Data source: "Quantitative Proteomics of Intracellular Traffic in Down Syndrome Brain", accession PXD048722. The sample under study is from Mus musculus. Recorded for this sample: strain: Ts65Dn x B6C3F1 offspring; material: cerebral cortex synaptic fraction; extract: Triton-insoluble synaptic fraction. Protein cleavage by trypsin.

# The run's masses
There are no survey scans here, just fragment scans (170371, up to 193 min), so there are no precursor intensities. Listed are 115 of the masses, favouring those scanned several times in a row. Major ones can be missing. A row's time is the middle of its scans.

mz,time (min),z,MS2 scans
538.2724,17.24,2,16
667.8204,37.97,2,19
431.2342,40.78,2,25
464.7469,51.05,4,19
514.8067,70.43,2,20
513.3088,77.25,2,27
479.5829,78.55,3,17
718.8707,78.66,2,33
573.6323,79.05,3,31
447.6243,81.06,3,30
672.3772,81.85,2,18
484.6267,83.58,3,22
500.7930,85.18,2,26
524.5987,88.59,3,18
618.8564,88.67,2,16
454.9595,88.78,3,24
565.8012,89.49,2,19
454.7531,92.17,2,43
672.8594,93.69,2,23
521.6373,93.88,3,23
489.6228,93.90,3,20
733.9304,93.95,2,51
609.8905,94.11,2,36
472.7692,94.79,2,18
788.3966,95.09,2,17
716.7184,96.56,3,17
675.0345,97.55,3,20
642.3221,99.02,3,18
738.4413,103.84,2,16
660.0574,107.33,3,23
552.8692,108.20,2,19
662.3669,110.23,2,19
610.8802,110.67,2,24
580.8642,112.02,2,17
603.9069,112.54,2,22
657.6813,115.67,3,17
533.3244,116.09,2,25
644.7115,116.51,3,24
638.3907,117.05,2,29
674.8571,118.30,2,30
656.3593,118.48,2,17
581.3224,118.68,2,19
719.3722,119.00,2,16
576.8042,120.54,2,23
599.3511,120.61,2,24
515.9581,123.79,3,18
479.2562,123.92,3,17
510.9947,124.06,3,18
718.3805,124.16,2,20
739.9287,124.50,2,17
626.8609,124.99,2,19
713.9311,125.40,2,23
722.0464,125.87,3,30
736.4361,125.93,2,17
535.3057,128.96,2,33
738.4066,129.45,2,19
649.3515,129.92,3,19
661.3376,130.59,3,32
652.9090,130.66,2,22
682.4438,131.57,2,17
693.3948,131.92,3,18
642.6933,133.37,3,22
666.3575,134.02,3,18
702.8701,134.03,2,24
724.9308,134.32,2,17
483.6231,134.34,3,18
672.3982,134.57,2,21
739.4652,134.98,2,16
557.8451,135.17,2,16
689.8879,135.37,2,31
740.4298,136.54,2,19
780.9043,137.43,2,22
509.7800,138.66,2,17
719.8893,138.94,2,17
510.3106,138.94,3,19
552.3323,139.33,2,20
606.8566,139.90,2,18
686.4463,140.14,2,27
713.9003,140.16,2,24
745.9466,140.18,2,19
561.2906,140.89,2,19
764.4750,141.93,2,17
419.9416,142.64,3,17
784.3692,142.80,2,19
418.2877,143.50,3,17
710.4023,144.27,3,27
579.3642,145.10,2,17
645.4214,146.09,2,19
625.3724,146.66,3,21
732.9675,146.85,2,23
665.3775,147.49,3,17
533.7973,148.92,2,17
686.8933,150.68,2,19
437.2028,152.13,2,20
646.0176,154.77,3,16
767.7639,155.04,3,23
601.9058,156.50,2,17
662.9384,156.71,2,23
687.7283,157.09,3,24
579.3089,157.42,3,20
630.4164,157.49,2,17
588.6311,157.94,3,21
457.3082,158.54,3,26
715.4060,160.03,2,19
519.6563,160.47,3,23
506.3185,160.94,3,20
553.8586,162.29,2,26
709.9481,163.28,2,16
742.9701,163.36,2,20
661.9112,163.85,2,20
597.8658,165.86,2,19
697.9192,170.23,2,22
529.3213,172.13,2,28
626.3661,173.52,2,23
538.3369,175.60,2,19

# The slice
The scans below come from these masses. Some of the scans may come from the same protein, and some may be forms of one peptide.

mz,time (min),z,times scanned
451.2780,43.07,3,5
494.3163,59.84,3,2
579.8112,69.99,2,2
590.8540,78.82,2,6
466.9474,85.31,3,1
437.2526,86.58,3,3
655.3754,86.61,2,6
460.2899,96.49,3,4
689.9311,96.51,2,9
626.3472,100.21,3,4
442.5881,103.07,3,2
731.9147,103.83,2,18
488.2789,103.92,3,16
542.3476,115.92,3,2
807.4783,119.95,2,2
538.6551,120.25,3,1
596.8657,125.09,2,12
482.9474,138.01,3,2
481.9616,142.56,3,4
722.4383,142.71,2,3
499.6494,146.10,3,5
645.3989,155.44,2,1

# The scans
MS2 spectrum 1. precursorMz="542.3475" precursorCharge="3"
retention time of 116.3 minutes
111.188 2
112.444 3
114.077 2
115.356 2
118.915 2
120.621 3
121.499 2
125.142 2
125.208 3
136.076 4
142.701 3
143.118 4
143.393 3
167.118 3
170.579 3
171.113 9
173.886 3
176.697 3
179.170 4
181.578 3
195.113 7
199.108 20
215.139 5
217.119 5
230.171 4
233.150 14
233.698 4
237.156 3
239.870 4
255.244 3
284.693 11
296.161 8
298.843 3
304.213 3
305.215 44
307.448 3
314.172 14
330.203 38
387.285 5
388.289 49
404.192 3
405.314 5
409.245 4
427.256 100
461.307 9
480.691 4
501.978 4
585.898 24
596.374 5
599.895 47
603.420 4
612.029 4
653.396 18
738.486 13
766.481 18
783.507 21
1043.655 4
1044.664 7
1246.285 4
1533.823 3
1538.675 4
Best hit: K(tmtpro)YGLK(tmtpro)PPTL 65%; alternatively (tmtpro)-KYGLK(tmtpro)PPTL 25%
Peak labels, taking the likeliest candidate: 136.08 [Y immonium]; 143.12 [internal GL-CO]; 167.12 [internal PP-CO]; 171.11 [internal GL]; 195.11 [internal PP]; 199.11 [internal PT]; 215.14 [y2-H2O]; 233.15 [y2]; 296.16 [internal PPT]; 305.22 [whole tag]; 330.20 [y3]; 405.31 [a1]; 409.25 [y4-H2O]; 427.26 [y4]; 596.37 [b2]; 599.90 [b5++]; 603.42 [internal GLK(tmtpro)]; 653.40 [b3]; 738.49 [a4]; 766.48 [b4]

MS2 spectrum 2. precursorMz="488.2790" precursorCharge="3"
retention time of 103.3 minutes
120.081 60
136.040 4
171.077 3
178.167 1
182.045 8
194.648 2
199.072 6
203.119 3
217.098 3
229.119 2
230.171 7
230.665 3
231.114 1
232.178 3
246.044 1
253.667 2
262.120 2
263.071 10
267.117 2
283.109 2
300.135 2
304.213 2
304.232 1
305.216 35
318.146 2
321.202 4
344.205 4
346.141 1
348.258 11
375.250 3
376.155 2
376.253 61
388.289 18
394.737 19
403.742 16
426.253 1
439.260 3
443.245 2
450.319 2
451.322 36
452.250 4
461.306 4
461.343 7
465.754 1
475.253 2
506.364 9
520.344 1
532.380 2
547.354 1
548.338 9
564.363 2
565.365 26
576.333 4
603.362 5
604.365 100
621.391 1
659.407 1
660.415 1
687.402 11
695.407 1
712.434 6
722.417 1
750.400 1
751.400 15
Best hit: (tmtpro)-AIDM(ox)FNK(tmtpro) 99%
Peak labels: 120.08 [F immonium]; 229.12 [internal ID]; 262.12 [internal FN]; 263.07 [internal DM(ox)]; 305.22 [whole tag]; 348.26 [a1]; 376.16 [internal IDM(ox)]; 376.25 [b1]; 451.32 [y1]; 461.34 [a2]; 547.35 [y2-H2O]; 548.34 [y2-NH3]; 565.37 [y2]; 604.37 [b3]; 687.40 [b4-CH4SO]; 695.41 [y3-NH3]; 712.43 [y3]; 751.40 [b4]

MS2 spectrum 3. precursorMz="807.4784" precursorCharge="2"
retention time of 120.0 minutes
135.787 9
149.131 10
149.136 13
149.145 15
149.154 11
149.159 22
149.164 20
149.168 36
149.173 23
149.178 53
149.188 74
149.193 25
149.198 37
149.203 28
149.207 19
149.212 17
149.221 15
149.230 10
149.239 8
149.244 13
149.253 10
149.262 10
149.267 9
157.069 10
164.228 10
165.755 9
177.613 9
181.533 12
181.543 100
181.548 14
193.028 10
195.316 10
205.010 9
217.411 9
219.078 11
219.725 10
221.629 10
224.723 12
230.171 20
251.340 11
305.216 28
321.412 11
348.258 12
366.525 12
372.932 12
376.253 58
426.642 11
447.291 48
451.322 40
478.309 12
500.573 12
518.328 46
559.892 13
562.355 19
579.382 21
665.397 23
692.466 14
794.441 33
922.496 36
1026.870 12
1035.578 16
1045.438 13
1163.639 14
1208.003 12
Best hit: (tmtpro)-AAAFEQLQK(tmtpro) 99%
Peak labels: 305.22 [whole tag]; 348.26 [a1]; 376.25 [b1]; 447.29 [b2]; 451.32 [y1]; 518.33 [b3]; 562.36 [y2-NH3]; 579.38 [y2]; 665.40 [b4]; 692.47 [y3]; 794.44 [b5]; 922.50 [b6]; 1035.58 [b7]; 1163.64 [b8]

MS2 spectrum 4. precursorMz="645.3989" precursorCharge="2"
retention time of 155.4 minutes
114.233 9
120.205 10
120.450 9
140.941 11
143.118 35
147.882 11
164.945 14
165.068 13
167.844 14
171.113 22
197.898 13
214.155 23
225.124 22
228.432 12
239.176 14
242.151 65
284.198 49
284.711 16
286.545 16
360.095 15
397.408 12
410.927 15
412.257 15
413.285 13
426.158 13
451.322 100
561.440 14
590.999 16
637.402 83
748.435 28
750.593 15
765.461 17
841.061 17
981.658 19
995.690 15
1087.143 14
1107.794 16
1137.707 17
Best hit: GLLQLQWK(tmtpro) 99%
Peak labels: 143.12 [a2]; 171.11 [b2]; 214.16 [internal LQ-CO]; 242.15 [internal LQ]; 284.20 [b3]; 412.26 [b4]; 451.32 [y1]; 637.40 [y2]; 748.44 [y3-NH3]; 765.46 [y3]

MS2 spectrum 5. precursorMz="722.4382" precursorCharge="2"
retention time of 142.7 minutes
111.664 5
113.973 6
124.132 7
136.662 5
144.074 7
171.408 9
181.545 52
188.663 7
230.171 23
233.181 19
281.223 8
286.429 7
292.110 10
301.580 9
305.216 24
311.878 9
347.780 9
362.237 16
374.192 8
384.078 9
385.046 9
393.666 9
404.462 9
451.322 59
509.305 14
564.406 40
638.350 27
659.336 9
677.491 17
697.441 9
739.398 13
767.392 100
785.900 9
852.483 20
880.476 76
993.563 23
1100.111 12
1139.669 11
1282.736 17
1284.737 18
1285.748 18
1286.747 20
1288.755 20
Best hit: (tmtpro)-GFEEIIK(tmtpro) 98%
Peak labels: 305.22 [whole tag]; 362.24 [b1]; 451.32 [y1]; 509.31 [b2]; 564.41 [y2]; 638.35 [b3]; 677.49 [y3]; 739.40 [a4]; 767.39 [b4]; 852.48 [a5]; 880.48 [b5]; 993.56 [b6]

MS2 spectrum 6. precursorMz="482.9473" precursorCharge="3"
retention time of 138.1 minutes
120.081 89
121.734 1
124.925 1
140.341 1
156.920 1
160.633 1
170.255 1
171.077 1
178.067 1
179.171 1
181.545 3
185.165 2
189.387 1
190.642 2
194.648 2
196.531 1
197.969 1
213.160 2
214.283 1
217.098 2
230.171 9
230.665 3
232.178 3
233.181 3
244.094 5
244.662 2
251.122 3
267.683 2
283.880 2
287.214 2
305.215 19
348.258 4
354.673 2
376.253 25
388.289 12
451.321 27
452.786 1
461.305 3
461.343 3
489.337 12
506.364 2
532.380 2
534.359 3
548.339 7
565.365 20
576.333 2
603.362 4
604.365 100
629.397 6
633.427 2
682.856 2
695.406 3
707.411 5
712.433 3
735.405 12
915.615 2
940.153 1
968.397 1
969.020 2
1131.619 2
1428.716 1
Against scan 2, this peptide measures about 16.00 Da lighter. Shared peaks include scan 2's b1, b3, y1, y2 and y3. Moved by the same mass: that scan's b4 to 735.41.
Best hit: (tmtpro)-AIDMFNK(tmtpro) 99%
Peak labels: 120.08 [F immonium]; 305.22 [whole tag]; 348.26 [a1]; 376.25 [b1]; 451.32 [y1]; 461.34 [a2]; 489.34 [b2]; 548.34 [y2-NH3]; 565.37 [y2]; 604.37 [b3]; 695.41 [y3-NH3]; 707.41 [a4]; 712.43 [y3]; 735.41 [b4]

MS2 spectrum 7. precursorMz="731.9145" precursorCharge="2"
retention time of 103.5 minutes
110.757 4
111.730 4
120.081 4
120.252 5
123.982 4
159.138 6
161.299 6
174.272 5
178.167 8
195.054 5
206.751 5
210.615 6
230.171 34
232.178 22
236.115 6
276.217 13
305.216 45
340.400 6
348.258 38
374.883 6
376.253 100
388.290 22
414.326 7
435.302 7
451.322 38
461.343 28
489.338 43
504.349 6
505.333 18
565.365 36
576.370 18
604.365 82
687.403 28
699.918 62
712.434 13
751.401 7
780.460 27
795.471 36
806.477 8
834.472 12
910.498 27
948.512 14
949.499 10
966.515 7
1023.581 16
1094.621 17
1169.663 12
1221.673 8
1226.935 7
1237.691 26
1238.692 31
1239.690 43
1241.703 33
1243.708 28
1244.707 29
Same neutral mass as scan 2, in a different charge state and at about the same time. Shared peaks include that scan's b1, b3, b4, y1, y2 and y3.
Best hit: (tmtpro)-AIDM(ox)FNK(tmtpro) 99%
Peak labels: 120.08 [F immonium]; 305.22 [whole tag]; 348.26 [a1]; 376.25 [b1]; 451.32 [y1]; 461.34 [a2]; 489.34 [b2]; 565.37 [y2]; 576.37 [a3]; 604.37 [b3]; 687.40 [b4-CH4SO]; 699.92 [parent-CH4SO++]; 712.43 [y3]; 751.40 [b4]; 795.47 [y4-CH4SO]; 834.47 [b5-CH4SO]; 910.50 [y5-CH4SO]; 948.51 [b6-CH4SO]; 1023.58 [y6-CH4SO]

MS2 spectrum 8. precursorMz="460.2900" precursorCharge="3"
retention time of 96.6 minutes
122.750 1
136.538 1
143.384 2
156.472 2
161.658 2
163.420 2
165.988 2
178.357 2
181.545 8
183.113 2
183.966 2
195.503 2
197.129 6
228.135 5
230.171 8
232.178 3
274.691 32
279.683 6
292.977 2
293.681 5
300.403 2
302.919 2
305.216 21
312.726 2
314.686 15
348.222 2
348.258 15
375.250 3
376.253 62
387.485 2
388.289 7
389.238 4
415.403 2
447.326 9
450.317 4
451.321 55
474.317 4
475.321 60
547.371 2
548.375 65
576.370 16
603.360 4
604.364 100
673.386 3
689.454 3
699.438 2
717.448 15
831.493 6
Best hit: (tmtpro)-AVELNPK(tmtpro) 99%
Peak labels: 228.14 [internal LN]; 274.69 [y2++]; 305.22 [whole tag]; 348.26 [a1]; 376.25 [b1]; 447.33 [a2]; 451.32 [y1]; 475.32 [b2]; 548.38 [y2]; 576.37 [a3]; 604.36 [b3]; 689.45 [a4]; 699.44 [b4-H2O]; 717.45 [b4]; 831.49 [b5]

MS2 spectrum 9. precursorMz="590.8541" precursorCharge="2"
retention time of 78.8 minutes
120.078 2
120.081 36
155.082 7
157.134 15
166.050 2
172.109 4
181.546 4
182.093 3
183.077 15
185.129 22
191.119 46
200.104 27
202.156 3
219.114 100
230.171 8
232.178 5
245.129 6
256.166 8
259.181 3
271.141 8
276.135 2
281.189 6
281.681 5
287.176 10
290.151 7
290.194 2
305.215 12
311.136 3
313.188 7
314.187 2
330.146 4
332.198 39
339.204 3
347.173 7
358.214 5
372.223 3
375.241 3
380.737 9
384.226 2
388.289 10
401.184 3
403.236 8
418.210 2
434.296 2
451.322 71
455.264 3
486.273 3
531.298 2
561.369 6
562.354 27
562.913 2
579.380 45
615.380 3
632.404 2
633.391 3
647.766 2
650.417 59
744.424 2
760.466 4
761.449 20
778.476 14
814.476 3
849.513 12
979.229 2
Best hit: FALAQAQK(tmtpro) 99%
Peak labels: 120.08 [F immonium]; 157.13 [internal AL-CO]; 172.11 [internal AQ-CO]; 185.13 [internal AL]; 191.12 [a2]; 200.10 [internal AQ]; 219.11 [b2]; 256.17 [internal ALA]; 271.14 [internal AQA]; 305.22 [whole tag]; 313.19 [internal LAQ]; 314.19 [b3-H2O]; 332.20 [b3]; 375.24 [a4]; 384.23 [internal ALAQ]; 403.24 [b4]; 434.30 [y1-NH3]; 451.32 [y1]; 531.30 [b5]; 561.37 [y2-H2O]; 562.35 [y2-NH3]; 579.38 [y2]; 632.40 [y3-H2O]; 633.39 [y3-NH3]; 650.42 [y3]; 760.47 [y4-H2O]; 761.45 [y4-NH3]; 778.48 [y4]; 849.51 [y5]

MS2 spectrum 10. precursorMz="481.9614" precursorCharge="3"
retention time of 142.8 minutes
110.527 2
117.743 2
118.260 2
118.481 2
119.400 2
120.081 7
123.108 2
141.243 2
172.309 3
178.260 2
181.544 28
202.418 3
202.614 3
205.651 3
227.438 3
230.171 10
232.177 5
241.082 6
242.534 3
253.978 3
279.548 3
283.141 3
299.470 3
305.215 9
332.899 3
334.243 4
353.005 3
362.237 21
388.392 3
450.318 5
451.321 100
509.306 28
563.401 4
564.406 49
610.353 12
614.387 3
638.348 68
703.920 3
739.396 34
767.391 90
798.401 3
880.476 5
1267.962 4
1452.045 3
Same neutral mass as scan 5, at another charge and at about the same time. The peaks in common include scan 5's b1, b2, b3, b4, b5, y1 and y2.
Best hit: (tmtpro)-GFEEIIK(tmtpro) 98%
Peak labels: 120.08 [F immonium]; 305.22 [whole tag]; 334.24 [a1]; 362.24 [b1]; 451.32 [y1]; 509.31 [b2]; 564.41 [y2]; 610.35 [a3]; 638.35 [b3]; 739.40 [a4]; 767.39 [b4]; 880.48 [b5]

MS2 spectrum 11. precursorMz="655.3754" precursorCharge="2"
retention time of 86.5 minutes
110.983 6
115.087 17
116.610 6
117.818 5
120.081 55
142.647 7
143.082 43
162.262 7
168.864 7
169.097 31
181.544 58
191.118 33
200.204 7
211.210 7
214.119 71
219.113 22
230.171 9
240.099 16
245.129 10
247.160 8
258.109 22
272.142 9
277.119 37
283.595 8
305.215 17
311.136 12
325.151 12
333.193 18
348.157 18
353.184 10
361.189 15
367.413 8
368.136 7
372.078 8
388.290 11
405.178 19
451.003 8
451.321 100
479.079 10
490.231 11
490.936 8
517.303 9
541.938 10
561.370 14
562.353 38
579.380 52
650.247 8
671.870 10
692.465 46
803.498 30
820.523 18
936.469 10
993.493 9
Against scan 3, the neutral mass is about 304.21 Da lighter. Shared peaks include scan 3's y1, y2 and y3. Shifted by that mass: that scan's b2 to 143.08, b3 to 214.12, b4 to 361.19, b5 to 490.23.
Best hit: AAAFEQLQK(tmtpro) 99%
Peak labels: 115.09 [a2]; 120.08 [F immonium]; 143.08 [b2]; 191.12 [internal AF-CO]; 214.12 [b3]; 219.11 [internal AF]; 240.10 [internal EQ-H2O]; 258.11 [internal EQ]; 277.12 [internal FE]; 305.22 [whole tag]; 333.19 [a4]; 348.16 [internal AFE]; 361.19 [b4]; 405.18 [internal FEQ]; 451.32 [y1]; 490.23 [b5]; 561.37 [y2-H2O]; 562.35 [y2-NH3]; 579.38 [y2]; 692.47 [y3]; 803.50 [y4-NH3]; 820.52 [y4]

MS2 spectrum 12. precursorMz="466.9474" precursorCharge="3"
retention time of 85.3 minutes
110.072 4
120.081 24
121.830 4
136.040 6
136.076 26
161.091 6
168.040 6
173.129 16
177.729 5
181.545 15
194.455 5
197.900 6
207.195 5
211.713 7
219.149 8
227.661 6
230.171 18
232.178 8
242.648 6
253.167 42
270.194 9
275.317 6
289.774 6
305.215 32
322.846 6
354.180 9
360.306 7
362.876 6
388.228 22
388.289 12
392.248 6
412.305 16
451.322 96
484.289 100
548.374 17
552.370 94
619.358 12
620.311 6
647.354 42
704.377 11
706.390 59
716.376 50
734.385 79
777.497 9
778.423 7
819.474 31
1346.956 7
Best hit: IRVDYSITK(tmtpro) 99%
Peak labels: 136.08 [Y immonium]; 242.65 [b4++]; 253.17 [b2-NH3]; 270.19 [b2]; 305.22 [whole tag]; 451.32 [y1]; 484.29 [b4]; 552.37 [y2]; 619.36 [a5]; 647.35 [b5]; 706.39 [a6]; 716.38 [b6-H2O]; 734.39 [b6]

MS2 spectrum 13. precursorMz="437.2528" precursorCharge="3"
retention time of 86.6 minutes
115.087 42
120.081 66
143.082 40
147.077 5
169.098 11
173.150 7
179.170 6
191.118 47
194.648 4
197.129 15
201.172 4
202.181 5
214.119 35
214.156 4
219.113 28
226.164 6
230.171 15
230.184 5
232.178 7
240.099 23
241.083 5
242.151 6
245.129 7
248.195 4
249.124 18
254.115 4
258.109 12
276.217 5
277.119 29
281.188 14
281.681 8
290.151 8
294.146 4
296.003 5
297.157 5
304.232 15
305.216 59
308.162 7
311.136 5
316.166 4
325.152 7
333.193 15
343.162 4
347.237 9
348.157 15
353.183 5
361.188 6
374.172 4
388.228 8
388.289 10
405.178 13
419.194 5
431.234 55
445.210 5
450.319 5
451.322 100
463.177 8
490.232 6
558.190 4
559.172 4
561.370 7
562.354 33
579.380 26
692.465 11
The same neutral mass as scan 11, at another charge and at about the same time. The peaks in common include scan 11's b2, b3, b4, b5, y1, y2 and y3.
Best hit: AAAFEQLQK(tmtpro) 99%
Peak labels: 115.09 [a2]; 120.08 [F immonium]; 143.08 [b2]; 214.12 [b3]; 226.16 [y1++]; 281.68 [y2-NH3++]; 290.15 [internal AAF]; 305.22 [whole tag]; 333.19 [a4]; 348.16 [internal AFE]; 361.19 [b4]; 405.18 [internal FEQ]; 419.19 [internal AAFE]; 451.32 [y1]; 490.23 [b5]; 561.37 [y2-H2O]; 562.35 [y2-NH3]; 579.38 [y2]; 692.47 [y3]

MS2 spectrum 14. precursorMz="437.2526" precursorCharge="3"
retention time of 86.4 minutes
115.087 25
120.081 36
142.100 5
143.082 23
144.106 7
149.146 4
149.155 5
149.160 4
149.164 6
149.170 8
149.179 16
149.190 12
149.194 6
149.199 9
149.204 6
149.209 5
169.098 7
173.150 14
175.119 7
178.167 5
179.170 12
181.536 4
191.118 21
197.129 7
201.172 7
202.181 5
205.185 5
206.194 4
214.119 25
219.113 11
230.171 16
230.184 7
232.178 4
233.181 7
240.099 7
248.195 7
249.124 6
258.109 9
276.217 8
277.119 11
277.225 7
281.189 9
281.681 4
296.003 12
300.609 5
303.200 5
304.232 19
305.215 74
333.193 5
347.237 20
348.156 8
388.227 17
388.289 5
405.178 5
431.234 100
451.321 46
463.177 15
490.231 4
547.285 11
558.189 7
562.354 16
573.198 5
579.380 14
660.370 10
The same neutral mass as scan 11, at another charge and at about the same time. Recurring here: scan 11's b2, b3, b5, y1 and y2.
Best hit: AAAFEQLQK(tmtpro) 99%
Peak labels: 115.09 [a2]; 120.08 [F immonium]; 143.08 [b2]; 214.12 [b3]; 281.68 [y2-NH3++]; 305.22 [whole tag]; 348.16 [internal AFE]; 405.18 [internal FEQ]; 451.32 [y1]; 490.23 [b5]; 562.35 [y2-NH3]; 579.38 [y2]

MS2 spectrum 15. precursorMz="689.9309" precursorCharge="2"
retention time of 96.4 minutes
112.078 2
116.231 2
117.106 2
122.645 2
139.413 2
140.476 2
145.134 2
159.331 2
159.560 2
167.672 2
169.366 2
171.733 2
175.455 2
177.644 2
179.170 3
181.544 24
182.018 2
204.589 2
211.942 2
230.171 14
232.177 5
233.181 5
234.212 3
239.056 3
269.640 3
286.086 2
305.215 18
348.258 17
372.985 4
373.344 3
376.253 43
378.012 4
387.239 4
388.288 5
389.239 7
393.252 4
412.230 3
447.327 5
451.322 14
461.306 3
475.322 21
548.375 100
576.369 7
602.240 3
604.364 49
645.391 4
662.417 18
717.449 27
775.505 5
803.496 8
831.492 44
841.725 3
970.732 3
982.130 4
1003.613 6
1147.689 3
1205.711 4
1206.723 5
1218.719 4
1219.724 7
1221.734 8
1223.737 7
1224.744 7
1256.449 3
Same neutral mass as scan 8, in a different charge state and at about the same time. Shared peaks include that scan's b1, b2, b3, b4, b5, y1 and y2.
Best hit: (tmtpro)-AVELNPK(tmtpro) 99%
Peak labels: 305.22 [whole tag]; 348.26 [a1]; 376.25 [b1]; 447.33 [a2]; 451.32 [y1]; 475.32 [b2]; 548.38 [y2]; 576.37 [a3]; 604.36 [b3]; 645.39 [y3-NH3]; 662.42 [y3]; 717.45 [b4]; 775.51 [y4]; 803.50 [a5]; 831.49 [b5]; 1003.61 [y6]

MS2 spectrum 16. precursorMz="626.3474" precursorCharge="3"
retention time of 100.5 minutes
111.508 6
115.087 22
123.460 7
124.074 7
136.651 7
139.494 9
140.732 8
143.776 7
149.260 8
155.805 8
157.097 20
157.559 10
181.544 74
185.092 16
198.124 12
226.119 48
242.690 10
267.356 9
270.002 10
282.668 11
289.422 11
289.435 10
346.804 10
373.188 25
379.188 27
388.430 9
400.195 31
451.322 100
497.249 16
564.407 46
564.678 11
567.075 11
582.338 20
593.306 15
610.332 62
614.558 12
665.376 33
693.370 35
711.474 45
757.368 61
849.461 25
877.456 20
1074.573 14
Best hit: NREPLM(ox)PSPQFIK(tmtpro) 99%
Peak labels: 157.10 [internal PS-CO]; 185.09 [internal PS]; 198.12 [internal PQ-CO]; 226.12 [internal PQ]; 373.19 [internal PQF]; 379.19 [b6++]; 400.20 [b3]; 451.32 [y1]; 497.25 [b4]; 564.41 [y2]; 582.34 [a5]; 593.31 [b5-NH3]; 610.33 [b5]; 693.37 [b6-CH4SO]; 711.47 [y3]; 757.37 [b6]; 877.46 [b8-CH4SO]

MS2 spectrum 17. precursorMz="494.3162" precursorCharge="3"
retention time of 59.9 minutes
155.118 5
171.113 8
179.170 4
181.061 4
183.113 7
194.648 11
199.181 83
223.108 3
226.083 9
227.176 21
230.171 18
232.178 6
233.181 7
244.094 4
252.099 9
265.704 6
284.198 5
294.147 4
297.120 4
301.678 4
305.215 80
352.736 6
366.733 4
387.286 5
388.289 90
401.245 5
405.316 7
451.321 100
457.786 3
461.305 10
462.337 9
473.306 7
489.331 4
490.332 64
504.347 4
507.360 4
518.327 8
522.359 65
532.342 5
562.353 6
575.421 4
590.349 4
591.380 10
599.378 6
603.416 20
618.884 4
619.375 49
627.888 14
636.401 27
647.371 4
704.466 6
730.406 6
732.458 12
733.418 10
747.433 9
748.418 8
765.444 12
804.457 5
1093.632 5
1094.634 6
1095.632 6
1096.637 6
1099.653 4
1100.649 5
Best hit: LLGK(tmtpro)ENAK(tmtpro) 99%
Peak labels: 171.11 [internal LG]; 199.18 [a2]; 226.08 [internal EN-H2O]; 227.18 [b2]; 244.09 [internal EN]; 284.20 [b3]; 305.22 [whole tag]; 451.32 [y1]; 462.34 [internal GK(tmtpro)-CO]; 490.33 [internal GK(tmtpro)]; 504.35 [y2-H2O]; 522.36 [y2]; 562.35 [internal K(tmtpro)E]; 599.38 [y5++]; 603.42 [internal LGK(tmtpro)]; 618.88 [y6-H2O++]; 619.38 [y3-NH3]; 627.89 [y6++]; 636.40 [y3]; 732.46 [internal LGK(tmtpro)E]; 733.42 [internal GK(tmtpro)EN]; 747.43 [y4-H2O]; 748.42 [y4-NH3]; 765.44 [y4]

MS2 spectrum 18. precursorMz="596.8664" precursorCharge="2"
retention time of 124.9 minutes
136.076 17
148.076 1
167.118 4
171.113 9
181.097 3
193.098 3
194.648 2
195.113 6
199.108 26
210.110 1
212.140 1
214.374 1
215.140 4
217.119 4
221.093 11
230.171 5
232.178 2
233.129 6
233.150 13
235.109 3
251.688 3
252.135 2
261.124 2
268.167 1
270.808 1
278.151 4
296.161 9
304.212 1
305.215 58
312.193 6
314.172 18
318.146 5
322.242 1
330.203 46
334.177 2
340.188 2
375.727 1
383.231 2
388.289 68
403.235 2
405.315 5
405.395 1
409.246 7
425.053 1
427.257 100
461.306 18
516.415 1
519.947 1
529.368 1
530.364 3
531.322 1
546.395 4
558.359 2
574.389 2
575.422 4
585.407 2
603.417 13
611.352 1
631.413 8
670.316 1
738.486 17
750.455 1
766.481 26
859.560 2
Best hit: YGLK(tmtpro)PPTL 99%
Peak labels: 136.08 [Y immonium]; 167.12 [internal PP-CO]; 171.11 [internal GL]; 181.10 [internal PT-H2O]; 193.10 [a2]; 195.11 [internal PP]; 199.11 [internal PT]; 215.14 [y2-H2O]; 221.09 [b2]; 233.15 [y2]; 278.15 [internal PPT-H2O]; 296.16 [internal PPT]; 305.22 [whole tag]; 312.19 [y3-H2O]; 330.20 [y3]; 334.18 [b3]; 409.25 [y4-H2O]; 427.26 [y4]; 530.36 [internal K(tmtpro)P]; 531.32 [b7++]; 546.40 [internal LK(tmtpro)]; 603.42 [internal GLK(tmtpro)]; 738.49 [a4]; 766.48 [b4]; 859.56 [y5]

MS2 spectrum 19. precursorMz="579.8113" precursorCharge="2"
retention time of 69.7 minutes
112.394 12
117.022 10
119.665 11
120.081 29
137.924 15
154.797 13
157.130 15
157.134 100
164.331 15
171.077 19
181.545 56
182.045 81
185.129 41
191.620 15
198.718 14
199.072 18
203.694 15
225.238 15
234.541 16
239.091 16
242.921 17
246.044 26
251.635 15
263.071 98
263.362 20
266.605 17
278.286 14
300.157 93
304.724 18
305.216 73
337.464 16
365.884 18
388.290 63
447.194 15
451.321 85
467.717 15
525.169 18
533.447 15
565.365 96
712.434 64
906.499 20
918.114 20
Relative to scan 7, the neutral mass is about 304.21 Da lighter. The peaks in common include scan 7's y1, y2 and y3. Shifted by that mass: scan 7's b2 to 185.13, b3 to 300.16, b4 to 447.19.
Best hit: AIDM(ox)FNK(tmtpro) 99%
Peak labels: 120.08 [F immonium]; 157.13 [a2]; 185.13 [b2]; 300.16 [b3]; 305.22 [whole tag]; 447.19 [b4]; 451.32 [y1]; 565.37 [y2]; 712.43 [y3]

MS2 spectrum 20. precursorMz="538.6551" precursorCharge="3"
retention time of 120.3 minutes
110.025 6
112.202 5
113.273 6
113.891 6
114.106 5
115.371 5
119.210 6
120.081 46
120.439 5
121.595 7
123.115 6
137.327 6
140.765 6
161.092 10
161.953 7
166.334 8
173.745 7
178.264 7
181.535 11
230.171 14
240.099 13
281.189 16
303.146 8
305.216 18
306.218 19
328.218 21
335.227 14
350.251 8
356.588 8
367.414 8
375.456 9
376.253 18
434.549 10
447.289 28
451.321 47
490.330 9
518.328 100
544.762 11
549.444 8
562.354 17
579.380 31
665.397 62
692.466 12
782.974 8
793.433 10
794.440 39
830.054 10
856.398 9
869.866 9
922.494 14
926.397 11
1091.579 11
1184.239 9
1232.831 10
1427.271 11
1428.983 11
Same neutral mass as scan 3, in a different charge state and at about the same time. Recurring here: scan 3's b2, b3, b4, b5, b6, y1, y2 and y3.
Best hit: (tmtpro)-AAAFEQLQK(tmtpro) 99%
Peak labels: 120.08 [F immonium]; 305.22 [whole tag]; 376.25 [b1]; 447.29 [b2]; 451.32 [y1]; 490.33 [a3]; 518.33 [b3]; 562.35 [y2-NH3]; 579.38 [y2]; 665.40 [b4]; 692.47 [y3]; 794.44 [b5]; 922.49 [b6]

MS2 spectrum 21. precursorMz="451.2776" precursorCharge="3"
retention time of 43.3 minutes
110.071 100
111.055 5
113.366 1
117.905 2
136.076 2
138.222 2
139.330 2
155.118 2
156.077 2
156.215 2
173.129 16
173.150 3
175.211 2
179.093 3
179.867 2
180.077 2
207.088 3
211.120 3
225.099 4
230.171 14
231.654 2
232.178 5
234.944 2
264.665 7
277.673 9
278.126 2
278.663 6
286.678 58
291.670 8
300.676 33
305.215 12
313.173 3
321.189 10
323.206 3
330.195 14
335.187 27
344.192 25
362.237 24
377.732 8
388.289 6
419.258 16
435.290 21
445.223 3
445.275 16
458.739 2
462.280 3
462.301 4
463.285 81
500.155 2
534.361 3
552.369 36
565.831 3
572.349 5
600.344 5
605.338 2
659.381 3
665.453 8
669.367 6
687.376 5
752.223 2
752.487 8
Best hit: (tmtpro)-GTHSLTK(tmtpro) 98%
Peak labels: 110.07 [H immonium]; 207.09 [internal HS-H2O]; 225.10 [internal HS]; 291.67 [b3-H2O++]; 300.68 [b3++]; 305.22 [whole tag]; 335.19 [b4-H2O++]; 344.19 [b4++]; 362.24 [b1]; 435.29 [a2]; 445.28 [y5++]; 463.29 [b2]; 534.36 [y2-H2O]; 552.37 [y2]; 572.35 [a3]; 600.34 [b3]; 659.38 [a4]; 665.45 [y3]; 669.37 [b4-H2O]; 687.38 [b4]; 752.49 [y4]

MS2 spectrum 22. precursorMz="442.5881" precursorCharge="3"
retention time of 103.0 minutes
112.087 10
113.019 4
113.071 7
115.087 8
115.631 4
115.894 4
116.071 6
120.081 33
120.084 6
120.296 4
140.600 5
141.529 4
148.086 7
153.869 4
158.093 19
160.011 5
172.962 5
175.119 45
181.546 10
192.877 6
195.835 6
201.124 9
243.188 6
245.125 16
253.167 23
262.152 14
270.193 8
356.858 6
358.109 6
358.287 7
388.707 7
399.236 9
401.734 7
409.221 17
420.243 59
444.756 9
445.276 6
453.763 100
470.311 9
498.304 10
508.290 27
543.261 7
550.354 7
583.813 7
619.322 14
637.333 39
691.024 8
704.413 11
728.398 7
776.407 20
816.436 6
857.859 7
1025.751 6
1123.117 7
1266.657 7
Best hit: (tmtpro)-DLREVFSR 99%
Peak labels: 112.09 [R-NH3 immonium]; 120.08 [F immonium]; 158.09 [y1-NH3]; 175.12 [y1]; 245.13 [y2-NH3]; 262.15 [y2]; 270.19 [internal LR]; 388.71 [y6-NH3++]; 399.24 [internal LRE]; 409.22 [y3]; 420.24 [b1]; 444.76 [y7-H2O++]; 453.76 [y7++]; 498.30 [internal LREV]; 508.29 [y4]; 619.32 [y5-H2O]; 637.33 [y5]; 776.41 [y6-NH3]

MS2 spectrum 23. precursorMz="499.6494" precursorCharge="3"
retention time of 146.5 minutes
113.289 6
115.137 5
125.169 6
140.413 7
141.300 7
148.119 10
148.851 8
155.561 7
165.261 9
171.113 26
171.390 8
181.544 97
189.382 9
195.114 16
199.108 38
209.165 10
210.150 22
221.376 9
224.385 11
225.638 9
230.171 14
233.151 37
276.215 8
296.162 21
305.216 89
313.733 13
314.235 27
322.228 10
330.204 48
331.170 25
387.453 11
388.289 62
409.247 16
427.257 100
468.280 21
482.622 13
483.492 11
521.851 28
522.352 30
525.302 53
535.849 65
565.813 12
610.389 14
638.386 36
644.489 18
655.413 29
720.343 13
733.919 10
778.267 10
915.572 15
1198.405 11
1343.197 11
Relative to scan 18, this peptide measures about 304.21 Da heavier. Shared peaks include that scan's y2, y3 and y4. Shifted by that mass: that scan's b2 to 525.30, b3 to 638.39.
Best hit: (tmtpro)-YGLK(tmtpro)PPTL 99%
Peak labels: 233.15 [y2]; 296.16 [internal PPT]; 305.22 [whole tag]; 330.20 [y3]; 409.25 [y4-H2O]; 427.26 [y4]; 468.28 [b1]; 525.30 [b2]; 535.85 [b4++]; 610.39 [a3]; 638.39 [b3]

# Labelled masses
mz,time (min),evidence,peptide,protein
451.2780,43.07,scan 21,(tmtpro)-GTHSLTK(tmtpro),Cst3
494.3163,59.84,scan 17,LLGK(tmtpro)ENAK(tmtpro),Tomm70
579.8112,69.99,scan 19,AIDM(ox)FNK(tmtpro),Tomm70
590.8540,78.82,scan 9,FALAQAQK(tmtpro),Tomm70
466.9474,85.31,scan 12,IRVDYSITK(tmtpro),Tra2a
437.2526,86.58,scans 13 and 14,AAAFEQLQK(tmtpro),Tomm70
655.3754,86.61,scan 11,AAAFEQLQK(tmtpro),Tomm70
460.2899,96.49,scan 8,(tmtpro)-AVELNPK(tmtpro),Tomm70
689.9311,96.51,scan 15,(tmtpro)-AVELNPK(tmtpro),Tomm70
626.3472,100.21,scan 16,NREPLM(ox)PSPQFIK(tmtpro),Tomm70
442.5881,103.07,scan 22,(tmtpro)-DLREVFSR,Tra2a
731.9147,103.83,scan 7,(tmtpro)-AIDM(ox)FNK(tmtpro),Tomm70
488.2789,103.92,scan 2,(tmtpro)-AIDM(ox)FNK(tmtpro),Tomm70
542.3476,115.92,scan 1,K(tmtpro)YGLK(tmtpro)PPTL (site uncertain),Tomm70
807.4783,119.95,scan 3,(tmtpro)-AAAFEQLQK(tmtpro),Tomm70
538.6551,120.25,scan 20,(tmtpro)-AAAFEQLQK(tmtpro),Tomm70
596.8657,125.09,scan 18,YGLK(tmtpro)PPTL,Tomm70
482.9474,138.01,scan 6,(tmtpro)-AIDMFNK(tmtpro),Tomm70
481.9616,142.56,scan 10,(tmtpro)-GFEEIIK(tmtpro),Tomm70
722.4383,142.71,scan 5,(tmtpro)-GFEEIIK(tmtpro),Tomm70
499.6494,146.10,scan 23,(tmtpro)-YGLK(tmtpro)PPTL,Tomm70
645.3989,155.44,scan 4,GLLQLQWK(tmtpro),Tomm70

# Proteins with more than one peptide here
- Scans 1, 2, 3, 4, 5, 6, 7, 8, 9, 10, 11, 13, 14, 15, 16, 17, 18, 19, 20 and 23: 10 peptides of Mitochondrial import receptor subunit TOM70 (Tomm70, Q9CZW5). These scans cover residues 163-171, 182-188, 237-244, 249-261, 437-444, 467-473, 520-527, 567-573 and 603-611 of its 611 residues.
- Scans 12 and 22: 2 peptides of Transformer-2 protein homolog alpha (Tra2a, Q6PFR5). These scans cover residues 132-139 and 188-196 of its 281 residues.